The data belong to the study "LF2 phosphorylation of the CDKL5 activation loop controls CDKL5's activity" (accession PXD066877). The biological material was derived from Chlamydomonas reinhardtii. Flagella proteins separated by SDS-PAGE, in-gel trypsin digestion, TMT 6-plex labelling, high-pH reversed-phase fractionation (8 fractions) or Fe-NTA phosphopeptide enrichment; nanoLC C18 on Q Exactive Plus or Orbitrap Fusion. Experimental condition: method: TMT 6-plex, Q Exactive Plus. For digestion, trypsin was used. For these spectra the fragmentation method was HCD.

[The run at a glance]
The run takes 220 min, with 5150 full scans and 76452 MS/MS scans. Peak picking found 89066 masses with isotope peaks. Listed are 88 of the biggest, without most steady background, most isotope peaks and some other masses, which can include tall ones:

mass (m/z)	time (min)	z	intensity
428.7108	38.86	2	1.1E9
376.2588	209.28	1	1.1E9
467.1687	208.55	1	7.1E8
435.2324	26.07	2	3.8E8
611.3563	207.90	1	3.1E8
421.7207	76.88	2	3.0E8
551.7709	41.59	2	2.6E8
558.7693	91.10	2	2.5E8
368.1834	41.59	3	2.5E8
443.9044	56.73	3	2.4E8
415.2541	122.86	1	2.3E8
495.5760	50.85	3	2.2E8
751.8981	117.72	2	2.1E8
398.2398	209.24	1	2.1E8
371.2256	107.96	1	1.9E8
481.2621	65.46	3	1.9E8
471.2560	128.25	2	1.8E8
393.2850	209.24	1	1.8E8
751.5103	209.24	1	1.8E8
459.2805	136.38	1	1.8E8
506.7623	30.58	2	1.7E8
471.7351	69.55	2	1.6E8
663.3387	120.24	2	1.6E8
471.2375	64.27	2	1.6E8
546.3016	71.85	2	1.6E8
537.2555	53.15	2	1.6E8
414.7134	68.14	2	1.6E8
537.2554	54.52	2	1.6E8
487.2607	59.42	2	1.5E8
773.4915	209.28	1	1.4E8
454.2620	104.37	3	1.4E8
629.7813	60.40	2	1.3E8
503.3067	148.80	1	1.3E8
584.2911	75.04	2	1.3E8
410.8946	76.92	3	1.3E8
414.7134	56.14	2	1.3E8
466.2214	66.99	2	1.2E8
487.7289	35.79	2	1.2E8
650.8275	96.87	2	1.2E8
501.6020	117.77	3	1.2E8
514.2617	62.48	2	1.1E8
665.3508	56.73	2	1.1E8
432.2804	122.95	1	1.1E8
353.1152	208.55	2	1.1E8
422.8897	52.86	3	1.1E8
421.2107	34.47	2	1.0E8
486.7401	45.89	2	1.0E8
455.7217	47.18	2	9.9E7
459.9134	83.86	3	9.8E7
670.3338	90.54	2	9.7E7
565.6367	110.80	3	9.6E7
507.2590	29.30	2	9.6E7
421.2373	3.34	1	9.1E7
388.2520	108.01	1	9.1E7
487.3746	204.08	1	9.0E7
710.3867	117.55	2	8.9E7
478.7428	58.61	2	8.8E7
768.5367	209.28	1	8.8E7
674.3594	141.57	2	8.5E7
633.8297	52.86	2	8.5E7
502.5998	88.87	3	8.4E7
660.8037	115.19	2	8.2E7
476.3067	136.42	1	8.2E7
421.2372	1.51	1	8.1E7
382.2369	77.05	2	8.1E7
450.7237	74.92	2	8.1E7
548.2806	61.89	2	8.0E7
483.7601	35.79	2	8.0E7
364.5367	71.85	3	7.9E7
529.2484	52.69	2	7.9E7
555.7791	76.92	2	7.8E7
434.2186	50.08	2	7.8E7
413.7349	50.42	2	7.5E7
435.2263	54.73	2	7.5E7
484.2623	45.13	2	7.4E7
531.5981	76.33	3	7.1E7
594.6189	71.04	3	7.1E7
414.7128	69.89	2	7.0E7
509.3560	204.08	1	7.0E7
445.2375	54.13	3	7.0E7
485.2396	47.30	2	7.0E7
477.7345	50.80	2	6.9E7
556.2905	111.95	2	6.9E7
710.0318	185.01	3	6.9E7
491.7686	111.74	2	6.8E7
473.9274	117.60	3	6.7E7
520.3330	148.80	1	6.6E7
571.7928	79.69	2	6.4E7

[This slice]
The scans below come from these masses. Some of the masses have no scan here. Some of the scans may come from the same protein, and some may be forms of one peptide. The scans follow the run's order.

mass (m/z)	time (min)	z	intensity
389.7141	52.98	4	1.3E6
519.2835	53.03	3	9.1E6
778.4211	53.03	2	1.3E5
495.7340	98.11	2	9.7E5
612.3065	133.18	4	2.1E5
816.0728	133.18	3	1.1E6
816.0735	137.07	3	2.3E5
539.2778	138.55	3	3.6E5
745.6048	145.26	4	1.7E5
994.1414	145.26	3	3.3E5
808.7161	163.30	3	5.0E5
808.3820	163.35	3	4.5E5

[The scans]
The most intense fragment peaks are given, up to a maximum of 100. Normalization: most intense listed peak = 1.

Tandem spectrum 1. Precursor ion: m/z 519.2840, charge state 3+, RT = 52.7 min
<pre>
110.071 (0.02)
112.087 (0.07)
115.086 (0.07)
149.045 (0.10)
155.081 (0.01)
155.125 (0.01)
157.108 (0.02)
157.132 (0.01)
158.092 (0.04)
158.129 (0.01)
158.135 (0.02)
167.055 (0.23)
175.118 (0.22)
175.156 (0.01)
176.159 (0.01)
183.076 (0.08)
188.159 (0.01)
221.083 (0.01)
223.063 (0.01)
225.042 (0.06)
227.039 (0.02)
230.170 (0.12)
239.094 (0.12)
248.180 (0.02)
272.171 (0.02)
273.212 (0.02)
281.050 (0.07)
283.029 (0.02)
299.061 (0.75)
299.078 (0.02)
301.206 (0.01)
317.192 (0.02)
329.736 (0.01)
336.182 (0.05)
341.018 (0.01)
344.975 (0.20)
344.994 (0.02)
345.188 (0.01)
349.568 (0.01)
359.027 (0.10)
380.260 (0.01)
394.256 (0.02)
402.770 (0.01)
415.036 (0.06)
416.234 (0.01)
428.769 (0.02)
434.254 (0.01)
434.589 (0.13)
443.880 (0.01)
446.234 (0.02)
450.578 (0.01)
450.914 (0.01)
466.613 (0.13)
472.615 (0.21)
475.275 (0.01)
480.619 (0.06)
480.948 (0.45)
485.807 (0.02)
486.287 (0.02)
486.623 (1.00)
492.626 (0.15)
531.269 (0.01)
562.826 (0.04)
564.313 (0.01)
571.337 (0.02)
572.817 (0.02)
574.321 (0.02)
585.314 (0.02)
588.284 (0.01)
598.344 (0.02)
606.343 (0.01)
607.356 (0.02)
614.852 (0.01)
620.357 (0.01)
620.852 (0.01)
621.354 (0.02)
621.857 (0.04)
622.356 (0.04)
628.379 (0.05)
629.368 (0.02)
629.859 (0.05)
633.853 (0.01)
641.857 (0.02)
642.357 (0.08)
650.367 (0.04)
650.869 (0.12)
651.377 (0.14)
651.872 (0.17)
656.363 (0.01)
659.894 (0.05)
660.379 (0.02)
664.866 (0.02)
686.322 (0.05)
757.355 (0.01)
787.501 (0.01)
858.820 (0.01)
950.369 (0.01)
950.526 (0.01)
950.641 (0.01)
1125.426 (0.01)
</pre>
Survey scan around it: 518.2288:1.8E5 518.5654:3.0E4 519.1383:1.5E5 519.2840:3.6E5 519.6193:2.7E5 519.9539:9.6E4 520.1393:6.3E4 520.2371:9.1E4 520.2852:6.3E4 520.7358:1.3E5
Peak labels:
112.09  imm. R-NH3
157.11  y1-H2O
158.09  y1-NH3
175.12  y1
230.17  tag ion
273.21  a1
301.21  b1
317.19  y3
329.74  b2++
336.18  y6-H3PO4++
394.26  b3++
428.77  b4-H3PO4++
446.23  y4
486.62  p-H3PO4+++
571.34  b6-H3PO4++
585.31  y5-NH3
787.50  b3
Sequences that fit: {"(+229.16)-AK(+229.16)ES(+79.97)REAAR": "99%"}
Source protein: Uncharacterized protein (CHLRE_05g241900v5, A0A2K3DSJ4)

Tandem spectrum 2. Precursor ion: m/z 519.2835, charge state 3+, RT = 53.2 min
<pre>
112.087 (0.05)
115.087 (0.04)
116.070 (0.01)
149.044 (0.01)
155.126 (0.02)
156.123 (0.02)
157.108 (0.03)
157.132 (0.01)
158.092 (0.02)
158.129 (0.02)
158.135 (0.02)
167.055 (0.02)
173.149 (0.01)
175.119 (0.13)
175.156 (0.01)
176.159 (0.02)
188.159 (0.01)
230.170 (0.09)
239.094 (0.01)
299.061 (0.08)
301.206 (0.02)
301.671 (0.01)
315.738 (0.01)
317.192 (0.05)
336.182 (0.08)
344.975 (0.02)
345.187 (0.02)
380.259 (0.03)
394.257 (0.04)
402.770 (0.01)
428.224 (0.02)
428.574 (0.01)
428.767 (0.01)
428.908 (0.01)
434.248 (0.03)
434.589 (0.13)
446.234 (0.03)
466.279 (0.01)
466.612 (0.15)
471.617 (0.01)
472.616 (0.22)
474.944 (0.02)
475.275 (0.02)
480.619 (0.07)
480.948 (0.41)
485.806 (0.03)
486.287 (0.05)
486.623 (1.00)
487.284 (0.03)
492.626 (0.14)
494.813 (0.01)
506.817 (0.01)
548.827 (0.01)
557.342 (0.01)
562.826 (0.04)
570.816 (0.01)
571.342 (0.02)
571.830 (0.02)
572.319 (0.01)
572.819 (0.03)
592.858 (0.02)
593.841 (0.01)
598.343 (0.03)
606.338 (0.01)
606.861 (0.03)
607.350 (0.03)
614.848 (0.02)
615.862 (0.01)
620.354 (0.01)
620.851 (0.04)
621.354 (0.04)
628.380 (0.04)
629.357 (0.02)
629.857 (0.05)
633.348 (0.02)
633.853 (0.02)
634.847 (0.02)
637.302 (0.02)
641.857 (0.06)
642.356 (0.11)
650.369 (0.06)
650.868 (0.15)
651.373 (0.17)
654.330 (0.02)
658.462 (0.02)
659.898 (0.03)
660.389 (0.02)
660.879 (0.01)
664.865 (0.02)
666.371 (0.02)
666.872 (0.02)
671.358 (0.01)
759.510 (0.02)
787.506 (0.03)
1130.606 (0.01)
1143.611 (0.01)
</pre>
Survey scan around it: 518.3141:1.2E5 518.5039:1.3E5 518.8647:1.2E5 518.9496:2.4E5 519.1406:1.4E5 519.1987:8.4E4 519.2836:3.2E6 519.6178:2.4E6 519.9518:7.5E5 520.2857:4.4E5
Same precursor as scan 1. Shared peaks include that scan's b1, b3, b3++, y1, y3 and y4.
Peak labels:
112.09  imm. R-NH3
157.11  y1-H2O
158.09  y1-NH3
175.12  y1
230.17  tag ion
301.21  b1
301.67  y5++
317.19  y3
336.18  y6-H3PO4++
394.26  b3++
428.22  y4-H2O
428.77  b4-H3PO4++
446.23  y4
486.62  p-H3PO4+++
506.82  b5-H3PO4++
571.34  b6-H3PO4++
606.86  b7-H3PO4++
658.46  b2
671.36  y6-H3PO4
759.51  a3
787.51  b3
Sequences that fit: {"(+229.16)-AK(+229.16)ES(+79.97)REAAR": "99%"}
Source protein: Uncharacterized protein (CHLRE_05g241900v5, A0A2K3DSJ4)

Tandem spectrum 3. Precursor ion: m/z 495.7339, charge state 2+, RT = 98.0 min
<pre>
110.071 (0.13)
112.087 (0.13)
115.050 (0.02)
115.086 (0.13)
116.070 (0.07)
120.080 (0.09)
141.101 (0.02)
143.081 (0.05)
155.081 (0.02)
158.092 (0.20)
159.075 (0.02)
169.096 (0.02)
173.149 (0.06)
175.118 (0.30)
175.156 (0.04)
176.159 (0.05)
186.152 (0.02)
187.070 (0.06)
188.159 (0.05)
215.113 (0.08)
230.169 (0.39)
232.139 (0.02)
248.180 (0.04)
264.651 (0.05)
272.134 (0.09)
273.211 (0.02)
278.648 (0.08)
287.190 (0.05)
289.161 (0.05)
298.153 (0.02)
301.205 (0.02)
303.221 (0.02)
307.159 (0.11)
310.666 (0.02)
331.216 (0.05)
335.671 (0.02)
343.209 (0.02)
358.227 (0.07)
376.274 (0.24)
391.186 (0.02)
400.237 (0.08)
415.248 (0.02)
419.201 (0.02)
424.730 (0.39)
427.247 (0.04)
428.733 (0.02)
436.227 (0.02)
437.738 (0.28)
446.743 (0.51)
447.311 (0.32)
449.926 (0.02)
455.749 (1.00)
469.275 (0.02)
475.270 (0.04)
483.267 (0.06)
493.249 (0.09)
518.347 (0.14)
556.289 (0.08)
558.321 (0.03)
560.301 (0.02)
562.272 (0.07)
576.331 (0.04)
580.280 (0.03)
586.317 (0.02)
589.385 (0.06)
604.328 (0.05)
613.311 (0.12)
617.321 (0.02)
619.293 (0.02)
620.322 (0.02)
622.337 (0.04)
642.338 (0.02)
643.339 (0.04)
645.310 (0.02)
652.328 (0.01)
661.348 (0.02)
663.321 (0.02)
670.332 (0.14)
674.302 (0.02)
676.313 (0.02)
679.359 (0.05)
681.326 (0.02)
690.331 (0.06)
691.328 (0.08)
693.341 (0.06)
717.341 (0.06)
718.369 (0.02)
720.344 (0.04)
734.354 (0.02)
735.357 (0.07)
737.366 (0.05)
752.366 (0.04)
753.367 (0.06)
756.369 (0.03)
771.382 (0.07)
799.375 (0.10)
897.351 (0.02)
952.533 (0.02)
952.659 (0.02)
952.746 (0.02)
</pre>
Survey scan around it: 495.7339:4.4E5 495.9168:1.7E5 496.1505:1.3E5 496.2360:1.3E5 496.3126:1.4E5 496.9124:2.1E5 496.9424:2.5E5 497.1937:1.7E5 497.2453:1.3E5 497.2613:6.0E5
Peak labels:
112.09  imm. R-NH3
120.08  imm. F
158.09  y1-NH3
175.12  y1
215.11  y2-NH3
230.17  tag ion
232.14  y2
272.13  y3-NH3
289.16  y3
303.22  a1
331.22  b1
400.24  b2-H3PO4
419.20  y4-NH3
436.23  y4
446.74  p-H3PO4++
493.25  y5
562.27  y6-H3PO4
604.33  b4-H3PO4
661.35  b5-H3PO4
718.37  b6-H3PO4
Sequences that fit: {"(+229.16)-TS(+79.97)GFGGR": "90%", "(+229.16)-T(+79.97)SGFGGR": "5%"}
Source protein: Uncharacterized protein (CHLRE_05g241900v5, A0A2K3DSJ4)

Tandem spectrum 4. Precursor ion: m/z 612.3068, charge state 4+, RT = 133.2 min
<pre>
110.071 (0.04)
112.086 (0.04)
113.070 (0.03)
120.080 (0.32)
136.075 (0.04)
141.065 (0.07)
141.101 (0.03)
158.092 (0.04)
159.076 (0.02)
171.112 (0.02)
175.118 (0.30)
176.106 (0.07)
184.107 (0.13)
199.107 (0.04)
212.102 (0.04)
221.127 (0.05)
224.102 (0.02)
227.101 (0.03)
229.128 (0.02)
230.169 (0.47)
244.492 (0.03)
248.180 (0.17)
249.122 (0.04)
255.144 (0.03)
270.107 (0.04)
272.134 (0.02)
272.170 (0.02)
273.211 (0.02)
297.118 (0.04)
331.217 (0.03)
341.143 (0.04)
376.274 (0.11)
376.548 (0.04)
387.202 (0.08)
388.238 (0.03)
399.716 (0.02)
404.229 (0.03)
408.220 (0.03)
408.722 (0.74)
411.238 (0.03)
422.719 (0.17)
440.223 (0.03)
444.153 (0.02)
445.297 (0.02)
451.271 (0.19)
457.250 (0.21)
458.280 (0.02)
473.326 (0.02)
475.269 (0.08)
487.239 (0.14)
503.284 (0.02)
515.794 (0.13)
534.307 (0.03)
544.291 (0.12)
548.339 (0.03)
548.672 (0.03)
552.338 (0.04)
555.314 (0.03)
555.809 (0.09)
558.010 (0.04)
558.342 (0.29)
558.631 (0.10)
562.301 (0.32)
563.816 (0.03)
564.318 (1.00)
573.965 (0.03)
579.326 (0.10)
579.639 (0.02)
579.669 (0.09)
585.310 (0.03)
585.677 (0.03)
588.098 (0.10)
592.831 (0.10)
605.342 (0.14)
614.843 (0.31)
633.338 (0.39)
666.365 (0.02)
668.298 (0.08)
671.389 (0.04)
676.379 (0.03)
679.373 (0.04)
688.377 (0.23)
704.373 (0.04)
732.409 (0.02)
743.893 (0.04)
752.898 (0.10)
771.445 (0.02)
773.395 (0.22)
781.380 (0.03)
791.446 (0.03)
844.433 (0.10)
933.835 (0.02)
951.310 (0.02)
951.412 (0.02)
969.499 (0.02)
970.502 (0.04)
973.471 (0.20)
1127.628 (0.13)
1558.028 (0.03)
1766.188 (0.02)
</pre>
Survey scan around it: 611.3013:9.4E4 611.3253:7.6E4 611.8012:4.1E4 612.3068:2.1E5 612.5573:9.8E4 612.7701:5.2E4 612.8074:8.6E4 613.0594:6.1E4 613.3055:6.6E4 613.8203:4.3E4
Peak labels:
112.09  imm. R-NH3
120.08  imm. F
141.07  int SA-H2O
158.09  y1-NH3
159.08  int SA
171.11  int TP-CO
175.12  y1
199.11  int TP
221.13  int FT-CO
227.10  int PE
229.13  y4++
230.17  tag ion
249.12  int FT
272.13  y2-NH3
272.17  y5+++
331.22  b1
376.55  y8+++
388.24  b2
440.22  y4-NH3
445.30  int SK(+229.16)
451.27  y6++
457.25  y4
475.27  b3
515.79  y7++
534.31  a4
544.29  b4-H2O
555.31  y8-H2O++
555.81  y8-NH3++
562.30  b4
564.32  y8++
605.34  a5
614.84  y9++
633.34  b5
671.39  int PESK(+229.16)
676.38  a6
679.37  y10-H2O++
688.38  y10++
704.37  b6
743.89  y11-H2O++
752.90  y11++
773.40  b7-H3PO4
844.43  b8-H3PO4
973.47  b9-H3PO4
1127.63  y8
Sequences that fit: {"(+229.16)-TGSSAAS(+79.97)AEFTPESK(+229.16)PANR": "99%"}
Source protein: Uncharacterized protein (CHLRE_05g241900v5, A0A2K3DSJ4)

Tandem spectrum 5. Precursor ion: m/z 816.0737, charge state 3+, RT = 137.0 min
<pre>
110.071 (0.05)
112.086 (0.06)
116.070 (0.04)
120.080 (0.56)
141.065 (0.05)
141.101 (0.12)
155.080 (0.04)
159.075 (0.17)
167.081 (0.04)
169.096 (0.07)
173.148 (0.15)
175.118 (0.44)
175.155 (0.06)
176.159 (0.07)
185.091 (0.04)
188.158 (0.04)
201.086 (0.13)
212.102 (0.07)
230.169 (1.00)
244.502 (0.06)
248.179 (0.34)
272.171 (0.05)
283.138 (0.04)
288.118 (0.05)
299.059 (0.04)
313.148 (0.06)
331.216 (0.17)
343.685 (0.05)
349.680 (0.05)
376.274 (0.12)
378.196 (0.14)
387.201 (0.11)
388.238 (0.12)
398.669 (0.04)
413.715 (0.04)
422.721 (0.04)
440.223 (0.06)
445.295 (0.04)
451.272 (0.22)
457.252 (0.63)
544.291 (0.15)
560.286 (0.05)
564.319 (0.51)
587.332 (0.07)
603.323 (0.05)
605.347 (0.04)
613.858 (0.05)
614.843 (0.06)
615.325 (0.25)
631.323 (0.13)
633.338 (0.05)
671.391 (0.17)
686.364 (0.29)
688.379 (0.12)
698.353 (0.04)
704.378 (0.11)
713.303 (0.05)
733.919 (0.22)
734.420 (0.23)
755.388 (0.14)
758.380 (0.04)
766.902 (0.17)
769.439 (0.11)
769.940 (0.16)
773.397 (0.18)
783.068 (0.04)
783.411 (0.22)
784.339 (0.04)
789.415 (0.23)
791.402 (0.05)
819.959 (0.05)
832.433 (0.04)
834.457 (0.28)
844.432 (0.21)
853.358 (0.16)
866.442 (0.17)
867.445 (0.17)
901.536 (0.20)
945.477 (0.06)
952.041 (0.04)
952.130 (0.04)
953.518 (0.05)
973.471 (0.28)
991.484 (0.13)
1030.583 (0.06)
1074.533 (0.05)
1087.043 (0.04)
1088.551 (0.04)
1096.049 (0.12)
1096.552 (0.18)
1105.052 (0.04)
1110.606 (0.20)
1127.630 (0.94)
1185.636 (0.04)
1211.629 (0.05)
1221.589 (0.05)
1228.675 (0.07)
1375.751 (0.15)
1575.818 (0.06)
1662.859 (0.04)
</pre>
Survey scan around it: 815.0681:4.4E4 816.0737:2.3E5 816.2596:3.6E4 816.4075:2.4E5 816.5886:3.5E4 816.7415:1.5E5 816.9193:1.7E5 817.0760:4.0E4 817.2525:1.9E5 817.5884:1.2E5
The same neutral mass as scan 4, at another charge, but 4 min later. A modification may sit on another residue here, which would move the fragments between the two sites. Shared peaks include that scan's b2, y1, y4, y6++, y8, y8++, y9++ and y10++.
Peak labels:
112.09  imm. R-NH3
120.08  imm. F
141.07  int SA-H2O
141.10  int PA-CO
159.08  int SA
169.10  int PA
175.12  y1
201.09  int AE
230.17  tag ion
283.14  int PAN
288.12  int SAE
331.22  b1
388.24  b2
440.22  y4-NH3
445.30  int SK(+229.16)
451.27  y6++
457.25  y4
544.29  b4-H3PO4
564.32  y8++
614.84  y9++
615.33  b5-H3PO4
631.32  y16+++
671.39  int PESK(+229.16)
686.36  b6-H3PO4
688.38  y10++
713.30  b5
773.40  b7-H3PO4
783.41  p-H3PO4+++
784.34  b6
844.43  b8-H3PO4
853.36  b7-H2O
867.45  y14++
901.54  y6
973.47  b9-H3PO4
1030.58  y7
1110.61  y8-NH3
1127.63  y8
1221.59  b11-H3PO4
1228.68  y9
1375.75  y10
1575.82  y12
1662.86  y13
Sequences that fit: {"(+229.16)-TGS(+79.97)SAASAEFTPESK(+229.16)PANR": "50%", "(+229.16)-TGSS(+79.97)AASAEFTPESK(+229.16)PANR": "45%"}
Source protein: Uncharacterized protein (CHLRE_05g241900v5, A0A2K3DSJ4)

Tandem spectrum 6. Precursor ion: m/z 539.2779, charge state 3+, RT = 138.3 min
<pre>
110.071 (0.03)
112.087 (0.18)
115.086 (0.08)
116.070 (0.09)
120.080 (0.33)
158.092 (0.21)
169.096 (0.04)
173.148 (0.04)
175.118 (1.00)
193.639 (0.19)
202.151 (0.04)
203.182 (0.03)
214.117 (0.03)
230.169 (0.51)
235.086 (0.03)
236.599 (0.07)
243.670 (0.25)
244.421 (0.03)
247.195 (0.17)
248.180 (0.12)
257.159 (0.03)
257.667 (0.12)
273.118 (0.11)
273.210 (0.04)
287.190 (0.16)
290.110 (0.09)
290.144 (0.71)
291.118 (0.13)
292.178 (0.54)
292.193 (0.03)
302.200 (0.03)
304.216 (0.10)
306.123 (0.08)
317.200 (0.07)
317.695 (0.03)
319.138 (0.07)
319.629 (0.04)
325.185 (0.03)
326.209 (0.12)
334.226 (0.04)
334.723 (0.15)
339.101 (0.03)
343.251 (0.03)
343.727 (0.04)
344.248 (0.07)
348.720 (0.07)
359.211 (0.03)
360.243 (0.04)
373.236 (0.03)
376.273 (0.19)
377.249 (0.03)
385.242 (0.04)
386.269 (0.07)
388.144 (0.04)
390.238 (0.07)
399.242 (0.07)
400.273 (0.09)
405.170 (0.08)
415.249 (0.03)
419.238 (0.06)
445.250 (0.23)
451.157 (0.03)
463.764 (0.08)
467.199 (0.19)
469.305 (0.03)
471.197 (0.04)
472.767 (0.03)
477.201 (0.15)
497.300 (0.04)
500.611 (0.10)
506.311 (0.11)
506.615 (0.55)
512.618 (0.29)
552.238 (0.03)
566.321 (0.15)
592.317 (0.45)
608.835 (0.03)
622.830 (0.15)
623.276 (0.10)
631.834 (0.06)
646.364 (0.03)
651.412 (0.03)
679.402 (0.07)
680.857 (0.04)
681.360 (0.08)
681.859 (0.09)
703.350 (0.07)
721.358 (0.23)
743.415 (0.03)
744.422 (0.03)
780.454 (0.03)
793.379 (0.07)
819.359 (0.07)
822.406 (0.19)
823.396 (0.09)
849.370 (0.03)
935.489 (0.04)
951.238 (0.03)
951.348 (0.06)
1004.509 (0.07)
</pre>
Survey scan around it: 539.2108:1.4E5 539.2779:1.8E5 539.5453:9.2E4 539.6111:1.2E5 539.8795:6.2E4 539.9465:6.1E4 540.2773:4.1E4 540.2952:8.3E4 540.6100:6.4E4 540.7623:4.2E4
Peak labels:
112.09  imm. R-NH3
120.08  imm. F
158.09  y1-NH3
175.12  y1
193.64  b1++
214.12  int NV
230.17  tag ion
257.16  y2-NH3
257.67  b2++
292.18  b3-H3PO4++
319.14  int FGN
348.72  b4-H3PO4++
386.27  b1
399.24  b5-H3PO4++
445.25  y4
463.76  b6-H3PO4++
497.30  b2-NH3
506.62  p-H3PO4+++
592.32  y5
622.83  b9-H3PO4++
703.35  y6-H2O
721.36  y6
822.41  y7
935.49  y8
1004.51  y9-H3PO4
Sequences that fit: {"(+229.16)-RQS(+79.97)LTEFGNVR": "99%"}
Source protein: Uncharacterized protein (CHLRE_05g247350v5, A0A2K3DS29)

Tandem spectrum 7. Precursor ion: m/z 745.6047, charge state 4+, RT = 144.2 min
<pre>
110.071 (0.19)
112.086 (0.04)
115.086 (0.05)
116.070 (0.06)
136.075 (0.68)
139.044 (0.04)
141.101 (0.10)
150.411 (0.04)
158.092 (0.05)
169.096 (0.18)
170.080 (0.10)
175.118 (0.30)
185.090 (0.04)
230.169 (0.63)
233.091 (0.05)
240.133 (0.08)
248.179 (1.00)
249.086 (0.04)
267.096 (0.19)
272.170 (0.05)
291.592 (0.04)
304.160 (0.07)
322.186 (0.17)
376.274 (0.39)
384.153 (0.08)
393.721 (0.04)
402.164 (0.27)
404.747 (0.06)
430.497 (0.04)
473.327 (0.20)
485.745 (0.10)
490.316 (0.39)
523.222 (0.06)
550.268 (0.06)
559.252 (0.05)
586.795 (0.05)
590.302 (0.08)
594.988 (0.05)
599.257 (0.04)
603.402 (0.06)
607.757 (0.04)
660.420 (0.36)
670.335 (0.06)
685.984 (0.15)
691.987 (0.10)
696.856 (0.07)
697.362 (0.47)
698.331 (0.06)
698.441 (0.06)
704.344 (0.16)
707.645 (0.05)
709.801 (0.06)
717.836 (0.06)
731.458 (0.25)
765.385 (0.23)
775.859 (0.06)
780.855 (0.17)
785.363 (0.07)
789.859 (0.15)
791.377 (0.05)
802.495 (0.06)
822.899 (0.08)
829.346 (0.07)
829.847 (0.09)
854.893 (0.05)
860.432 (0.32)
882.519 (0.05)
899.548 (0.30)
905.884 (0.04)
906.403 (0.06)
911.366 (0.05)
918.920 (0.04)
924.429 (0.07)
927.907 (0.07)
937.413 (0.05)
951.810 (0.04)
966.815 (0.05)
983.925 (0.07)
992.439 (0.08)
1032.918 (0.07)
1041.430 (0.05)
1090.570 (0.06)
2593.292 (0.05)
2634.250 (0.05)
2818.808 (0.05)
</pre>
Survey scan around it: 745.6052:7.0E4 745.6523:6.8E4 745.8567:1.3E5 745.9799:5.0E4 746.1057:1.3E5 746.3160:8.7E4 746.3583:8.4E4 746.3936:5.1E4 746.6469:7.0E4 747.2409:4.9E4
Peak labels:
112.09  imm. R-NH3
136.08  imm. Y
230.17  tag ion
240.13  int PAA
376.27  y1
485.75  b8-H3PO4++
490.32  y2
550.27  b9-H3PO4++
599.26  b9++
603.40  y3
660.42  y4
731.46  y5
802.50  y6
829.35  b15-H2O++
829.85  b15-H2O++ isotope
882.52  y7-NH3
899.55  y7
911.37  b16-NH3++
927.91  b17-H3PO4++
Sequences that fit: {"(+229.16)-GAAS(+79.97)NRSDEYGGGGSYNQPAAGLNK(+229.16)": "45%", "(+229.16)-GAASNRS(+79.97)DEYGGGGSYNQPAAGLNK(+229.16)": "45%"}
Source protein: Uncharacterized protein (CHLRE_05g241900v5, A0A2K3DSJ4)

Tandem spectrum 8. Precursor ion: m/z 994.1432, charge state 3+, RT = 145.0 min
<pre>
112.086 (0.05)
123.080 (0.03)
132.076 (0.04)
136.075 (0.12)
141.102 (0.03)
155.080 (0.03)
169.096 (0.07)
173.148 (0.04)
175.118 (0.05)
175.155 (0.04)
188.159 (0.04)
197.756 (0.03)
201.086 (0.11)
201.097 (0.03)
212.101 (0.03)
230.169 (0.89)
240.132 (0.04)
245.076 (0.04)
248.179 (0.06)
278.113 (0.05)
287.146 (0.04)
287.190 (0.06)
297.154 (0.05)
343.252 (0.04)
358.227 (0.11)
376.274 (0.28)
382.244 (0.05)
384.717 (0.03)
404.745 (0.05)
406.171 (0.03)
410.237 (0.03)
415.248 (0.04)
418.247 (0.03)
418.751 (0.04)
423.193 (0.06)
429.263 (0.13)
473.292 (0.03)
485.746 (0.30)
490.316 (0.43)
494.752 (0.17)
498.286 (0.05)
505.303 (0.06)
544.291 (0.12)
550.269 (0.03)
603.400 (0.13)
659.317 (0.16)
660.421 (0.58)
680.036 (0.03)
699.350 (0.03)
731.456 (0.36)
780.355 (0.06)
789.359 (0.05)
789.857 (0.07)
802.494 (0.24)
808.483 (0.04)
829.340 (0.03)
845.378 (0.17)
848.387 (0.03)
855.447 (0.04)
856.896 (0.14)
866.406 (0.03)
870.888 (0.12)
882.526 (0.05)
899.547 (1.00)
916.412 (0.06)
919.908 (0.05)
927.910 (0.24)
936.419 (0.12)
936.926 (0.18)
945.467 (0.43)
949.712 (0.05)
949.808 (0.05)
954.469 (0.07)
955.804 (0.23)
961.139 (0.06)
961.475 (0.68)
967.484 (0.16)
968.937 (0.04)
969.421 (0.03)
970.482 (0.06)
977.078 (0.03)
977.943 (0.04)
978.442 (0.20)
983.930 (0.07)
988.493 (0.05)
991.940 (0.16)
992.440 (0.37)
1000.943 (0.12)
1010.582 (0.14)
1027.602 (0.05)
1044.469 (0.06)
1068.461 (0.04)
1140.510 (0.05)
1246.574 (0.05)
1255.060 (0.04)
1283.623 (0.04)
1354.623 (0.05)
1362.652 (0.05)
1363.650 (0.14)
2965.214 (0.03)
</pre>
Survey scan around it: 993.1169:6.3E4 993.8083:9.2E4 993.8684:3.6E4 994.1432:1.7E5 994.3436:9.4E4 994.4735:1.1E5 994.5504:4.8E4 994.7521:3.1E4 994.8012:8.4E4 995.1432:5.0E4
Peak labels:
112.09  imm. R-NH3
136.08  imm. Y
141.10  int PA-CO
169.10  int PA
230.17  tag ion
240.13  int PAA
245.08  int DE
278.11  int YN
287.19  b1
297.15  int QPA
358.23  b2
376.27  y1
384.72  b6-H3PO4++
406.17  int YNQ
410.24  int PAAGL
429.26  b3
473.29  y2-NH3
485.75  b8-H3PO4++
490.32  y2
498.29  b4-H3PO4
550.27  b9-H3PO4++
603.40  y3
660.42  y4
731.46  y5
789.36  b15-H3PO4++
789.86  b15-H3PO4++ isotope
802.49  y6
829.34  b15-H2O++
848.39  b6-H2O
866.41  b6
870.89  b16-H3PO4++
882.53  y7-NH3
899.55  y7
927.91  b17-H3PO4++
961.14  p-H3PO4+++
961.48  p-H3PO4+++ isotope
970.48  b8-H3PO4
991.94  b18-H3PO4++
992.44  b18-H3PO4++ isotope
1010.58  y8-NH3
1027.60  y8
1068.46  b8
Sequences that fit: {"(+229.16)-GAAS(+79.97)NRSDEYGGGGSYNQPAAGLNK(+229.16) isolated at M+1": "99%"}
Source protein: Uncharacterized protein (CHLRE_05g241900v5, A0A2K3DSJ4)

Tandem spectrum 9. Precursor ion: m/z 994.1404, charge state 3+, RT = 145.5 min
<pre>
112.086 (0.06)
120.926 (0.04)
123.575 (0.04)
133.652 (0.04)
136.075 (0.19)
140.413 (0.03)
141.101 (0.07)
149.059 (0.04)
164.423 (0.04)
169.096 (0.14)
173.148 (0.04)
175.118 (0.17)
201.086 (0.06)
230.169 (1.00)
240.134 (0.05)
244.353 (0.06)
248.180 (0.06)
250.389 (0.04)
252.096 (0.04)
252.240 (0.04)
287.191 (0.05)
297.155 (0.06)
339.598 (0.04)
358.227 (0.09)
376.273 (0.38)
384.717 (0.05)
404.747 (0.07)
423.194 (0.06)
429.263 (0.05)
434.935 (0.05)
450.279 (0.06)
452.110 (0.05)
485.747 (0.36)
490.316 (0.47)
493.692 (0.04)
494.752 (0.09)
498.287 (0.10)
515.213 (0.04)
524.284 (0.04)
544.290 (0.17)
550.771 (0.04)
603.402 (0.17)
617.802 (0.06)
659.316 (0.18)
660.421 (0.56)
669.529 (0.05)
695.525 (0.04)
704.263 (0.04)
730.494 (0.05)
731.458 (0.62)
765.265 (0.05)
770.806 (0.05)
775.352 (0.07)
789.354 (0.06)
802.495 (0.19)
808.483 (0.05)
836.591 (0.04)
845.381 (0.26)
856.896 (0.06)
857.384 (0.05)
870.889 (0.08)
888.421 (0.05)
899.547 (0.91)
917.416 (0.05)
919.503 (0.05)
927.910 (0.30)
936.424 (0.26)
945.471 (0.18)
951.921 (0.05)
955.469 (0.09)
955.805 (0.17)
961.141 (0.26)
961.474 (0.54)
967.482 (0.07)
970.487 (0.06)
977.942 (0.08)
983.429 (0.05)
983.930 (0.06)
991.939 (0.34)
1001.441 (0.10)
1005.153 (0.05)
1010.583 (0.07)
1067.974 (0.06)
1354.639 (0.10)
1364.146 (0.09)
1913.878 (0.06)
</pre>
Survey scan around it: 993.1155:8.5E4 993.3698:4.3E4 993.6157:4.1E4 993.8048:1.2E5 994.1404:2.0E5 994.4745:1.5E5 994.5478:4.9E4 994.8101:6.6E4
Peak labels:
112.09  imm. R-NH3
136.08  imm. Y
141.10  int PA-CO
169.10  int PA
230.17  tag ion
240.13  int PAA
287.19  b1
297.16  int QPA
358.23  b2
376.27  y1
384.72  b6-H3PO4++
429.26  b3
450.28  y7++
485.75  b8-H3PO4++
490.32  y2
498.29  b4-H3PO4
524.28  int PAAGLN
603.40  y3
660.42  y4
731.46  y5
789.35  b15-H3PO4++
802.50  y6
870.89  b16-H3PO4++
899.55  y7
927.91  b17-H3PO4++
961.14  p-H3PO4+++
961.47  p-H3PO4+++ isotope
970.49  b8-H3PO4
991.94  b18-H3PO4++
1010.58  y8-NH3
Sequences that fit: {"(+229.16)-GAAS(+79.97)NRSDEYGGGGSYNQPAAGLNK(+229.16) isolated at M+1": "90%", "(+229.16)-GAASNRSDEYGGGGS(+79.97)YNQPAAGLNK(+229.16) isolated at M+1": "5%"}
Source protein: Uncharacterized protein (CHLRE_05g241900v5, A0A2K3DSJ4)

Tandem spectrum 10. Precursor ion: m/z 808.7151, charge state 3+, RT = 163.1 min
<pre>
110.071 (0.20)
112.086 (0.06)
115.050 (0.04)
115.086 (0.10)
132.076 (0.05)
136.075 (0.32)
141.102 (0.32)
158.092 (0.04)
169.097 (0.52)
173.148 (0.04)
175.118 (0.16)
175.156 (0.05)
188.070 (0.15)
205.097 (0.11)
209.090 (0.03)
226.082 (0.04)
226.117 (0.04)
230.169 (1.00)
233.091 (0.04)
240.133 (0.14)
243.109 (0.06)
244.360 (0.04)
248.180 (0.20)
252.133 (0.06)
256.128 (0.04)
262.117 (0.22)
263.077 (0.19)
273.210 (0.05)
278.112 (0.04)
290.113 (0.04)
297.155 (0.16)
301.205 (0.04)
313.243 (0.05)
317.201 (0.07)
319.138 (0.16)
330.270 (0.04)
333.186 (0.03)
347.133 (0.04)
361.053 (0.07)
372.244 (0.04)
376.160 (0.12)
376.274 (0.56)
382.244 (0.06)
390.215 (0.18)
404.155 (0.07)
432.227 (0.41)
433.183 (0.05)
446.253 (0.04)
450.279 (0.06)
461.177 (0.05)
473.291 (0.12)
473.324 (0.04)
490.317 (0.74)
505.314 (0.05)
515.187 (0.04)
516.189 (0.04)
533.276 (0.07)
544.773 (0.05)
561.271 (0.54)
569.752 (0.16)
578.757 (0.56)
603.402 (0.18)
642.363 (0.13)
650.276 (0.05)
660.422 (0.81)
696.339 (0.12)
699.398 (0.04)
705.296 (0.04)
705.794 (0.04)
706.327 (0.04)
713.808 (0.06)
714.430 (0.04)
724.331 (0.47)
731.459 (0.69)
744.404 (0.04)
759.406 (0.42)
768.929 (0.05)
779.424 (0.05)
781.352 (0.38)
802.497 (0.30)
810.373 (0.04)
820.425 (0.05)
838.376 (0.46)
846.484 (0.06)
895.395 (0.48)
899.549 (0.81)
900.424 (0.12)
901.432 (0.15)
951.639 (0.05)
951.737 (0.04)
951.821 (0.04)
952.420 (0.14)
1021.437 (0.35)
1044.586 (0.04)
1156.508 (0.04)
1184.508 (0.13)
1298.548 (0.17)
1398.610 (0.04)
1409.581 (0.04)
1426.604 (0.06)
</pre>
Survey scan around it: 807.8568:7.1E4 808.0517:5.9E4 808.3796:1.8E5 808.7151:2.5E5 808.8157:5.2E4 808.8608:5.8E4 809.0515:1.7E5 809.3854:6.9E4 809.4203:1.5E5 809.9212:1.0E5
Peak labels:
115.05  int GG
136.08  imm. Y
141.10  int PA-CO
169.10  int PA
226.12  int QP
230.17  tag ion
240.13  int PAA
243.11  int NQ
278.11  int YN
297.16  int QPA
317.20  b1
376.27  y1
432.23  b2
450.28  y7++
473.29  y2-NH3
490.32  y2
533.28  a3
561.27  b3
603.40  y3
660.42  y4
696.34  a4
706.33  b4-H2O
714.43  y5-NH3
724.33  b4
731.46  y5
781.35  b5
802.50  y6
838.38  b6
895.40  b7
899.55  y7
952.42  b8
1021.44  b9-H3PO4
1184.51  b10-H3PO4
1298.55  b11-H3PO4
1426.60  b12-H3PO4
Sequences that fit: {"(+229.16)-SDEYGGGGS(+79.97)YNQPAAGLNK(+229.16) isolated at M+1": "99%"}
Source protein: Uncharacterized protein (CHLRE_05g241900v5, A0A2K3DSJ4)

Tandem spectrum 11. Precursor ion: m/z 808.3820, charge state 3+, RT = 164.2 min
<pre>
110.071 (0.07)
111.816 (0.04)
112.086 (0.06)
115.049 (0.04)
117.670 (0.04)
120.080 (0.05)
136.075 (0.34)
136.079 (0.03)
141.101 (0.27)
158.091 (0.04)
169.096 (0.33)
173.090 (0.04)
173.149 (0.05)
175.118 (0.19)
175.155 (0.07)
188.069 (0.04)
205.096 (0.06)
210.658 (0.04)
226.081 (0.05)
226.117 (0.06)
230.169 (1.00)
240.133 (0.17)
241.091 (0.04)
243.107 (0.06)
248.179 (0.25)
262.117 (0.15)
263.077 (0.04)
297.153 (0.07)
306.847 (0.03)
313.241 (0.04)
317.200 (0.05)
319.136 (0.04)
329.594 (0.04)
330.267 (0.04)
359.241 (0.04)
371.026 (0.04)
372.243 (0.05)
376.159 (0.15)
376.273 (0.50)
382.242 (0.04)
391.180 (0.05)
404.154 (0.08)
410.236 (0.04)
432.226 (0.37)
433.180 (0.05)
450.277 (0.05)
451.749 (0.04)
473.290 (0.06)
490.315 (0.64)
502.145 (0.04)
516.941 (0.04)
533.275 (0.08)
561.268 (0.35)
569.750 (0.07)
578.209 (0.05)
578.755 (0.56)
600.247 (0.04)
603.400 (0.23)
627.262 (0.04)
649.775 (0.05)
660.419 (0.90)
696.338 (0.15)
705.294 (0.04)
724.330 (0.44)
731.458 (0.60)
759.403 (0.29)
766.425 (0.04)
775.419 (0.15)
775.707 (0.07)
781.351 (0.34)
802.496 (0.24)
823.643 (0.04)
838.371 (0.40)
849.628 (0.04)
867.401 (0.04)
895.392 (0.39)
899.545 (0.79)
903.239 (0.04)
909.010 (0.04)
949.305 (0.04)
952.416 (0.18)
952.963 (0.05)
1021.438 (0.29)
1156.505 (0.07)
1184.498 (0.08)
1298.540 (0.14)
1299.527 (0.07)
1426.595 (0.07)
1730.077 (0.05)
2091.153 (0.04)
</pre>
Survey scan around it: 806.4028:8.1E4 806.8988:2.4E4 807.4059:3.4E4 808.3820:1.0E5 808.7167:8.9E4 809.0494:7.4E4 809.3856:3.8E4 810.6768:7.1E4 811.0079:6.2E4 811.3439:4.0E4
Peak labels:
115.05  int GG
136.08  imm. Y
141.10  int PA-CO
169.10  int PA
226.12  int QP
230.17  tag ion
240.13  int PAA
243.11  int NQ
297.15  int QPA
317.20  b1
376.27  y1
410.24  int PAAGL
432.23  b2
450.28  y7++
473.29  y2-NH3
490.32  y2
533.28  a3
561.27  b3
603.40  y3
660.42  y4
696.34  a4
724.33  b4
731.46  y5
781.35  b5
802.50  y6
838.37  b6
867.40  a7
895.39  b7
899.55  y7
952.42  b8
1021.44  b9-H3PO4
1184.50  b10-H3PO4
1298.54  b11-H3PO4
1426.60  b12-H3PO4
Sequences that fit: {"(+229.16)-SDEYGGGGS(+79.97)YNQPAAGLNK(+229.16)": "99%"}
Source protein: Uncharacterized protein (CHLRE_05g241900v5, A0A2K3DSJ4)

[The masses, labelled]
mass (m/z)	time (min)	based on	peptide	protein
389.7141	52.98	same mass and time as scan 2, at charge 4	(+229.16)-AK(+229.16)ES(+79.97)REAAR	Uncharacterized protein (A0A2K3DSJ4)
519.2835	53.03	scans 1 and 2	(+229.16)-AK(+229.16)ES(+79.97)REAAR	Uncharacterized protein (A0A2K3DSJ4)
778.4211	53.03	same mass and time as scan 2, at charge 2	(+229.16)-AK(+229.16)ES(+79.97)REAAR	Uncharacterized protein (A0A2K3DSJ4)
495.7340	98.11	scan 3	(+229.16)-TS(+79.97)GFGGR (site uncertain)	Uncharacterized protein (A0A2K3DSJ4)
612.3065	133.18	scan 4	(+229.16)-TGSSAAS(+79.97)AEFTPESK(+229.16)PANR	Uncharacterized protein (A0A2K3DSJ4)
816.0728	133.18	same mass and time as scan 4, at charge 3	(+229.16)-TGSSAAS(+79.97)AEFTPESK(+229.16)PANR	Uncharacterized protein (A0A2K3DSJ4)
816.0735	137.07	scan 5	(+229.16)-TGS(+79.97)SAASAEFTPESK(+229.16)PANR (site uncertain)	Uncharacterized protein (A0A2K3DSJ4)
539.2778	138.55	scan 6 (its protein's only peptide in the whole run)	(+229.16)-RQS(+79.97)LTEFGNVR	Uncharacterized protein (A0A2K3DS29) (rests on one peptide)
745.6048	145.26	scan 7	(+229.16)-GAAS(+79.97)NRSDEYGGGGSYNQPAAGLNK(+229.16) (site uncertain)	Uncharacterized protein (A0A2K3DSJ4)
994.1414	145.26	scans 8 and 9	(+229.16)-GAAS(+79.97)NRSDEYGGGGSYNQPAAGLNK(+229.16) isolated at M+1	Uncharacterized protein (A0A2K3DSJ4)
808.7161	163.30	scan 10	(+229.16)-SDEYGGGGS(+79.97)YNQPAAGLNK(+229.16) isolated at M+1	Uncharacterized protein (A0A2K3DSJ4)
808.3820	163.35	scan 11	(+229.16)-SDEYGGGGS(+79.97)YNQPAAGLNK(+229.16)	Uncharacterized protein (A0A2K3DSJ4)

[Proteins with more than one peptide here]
- Scans 1, 2, 3, 4, 5, 7, 8, 9, 10 and 11: 5 peptides of Uncharacterized protein (CHLRE_05g241900v5, A0A2K3DSJ4). These scans cover residues 24-42, 54-62, 312-318 and 379-403 of its 453 residues.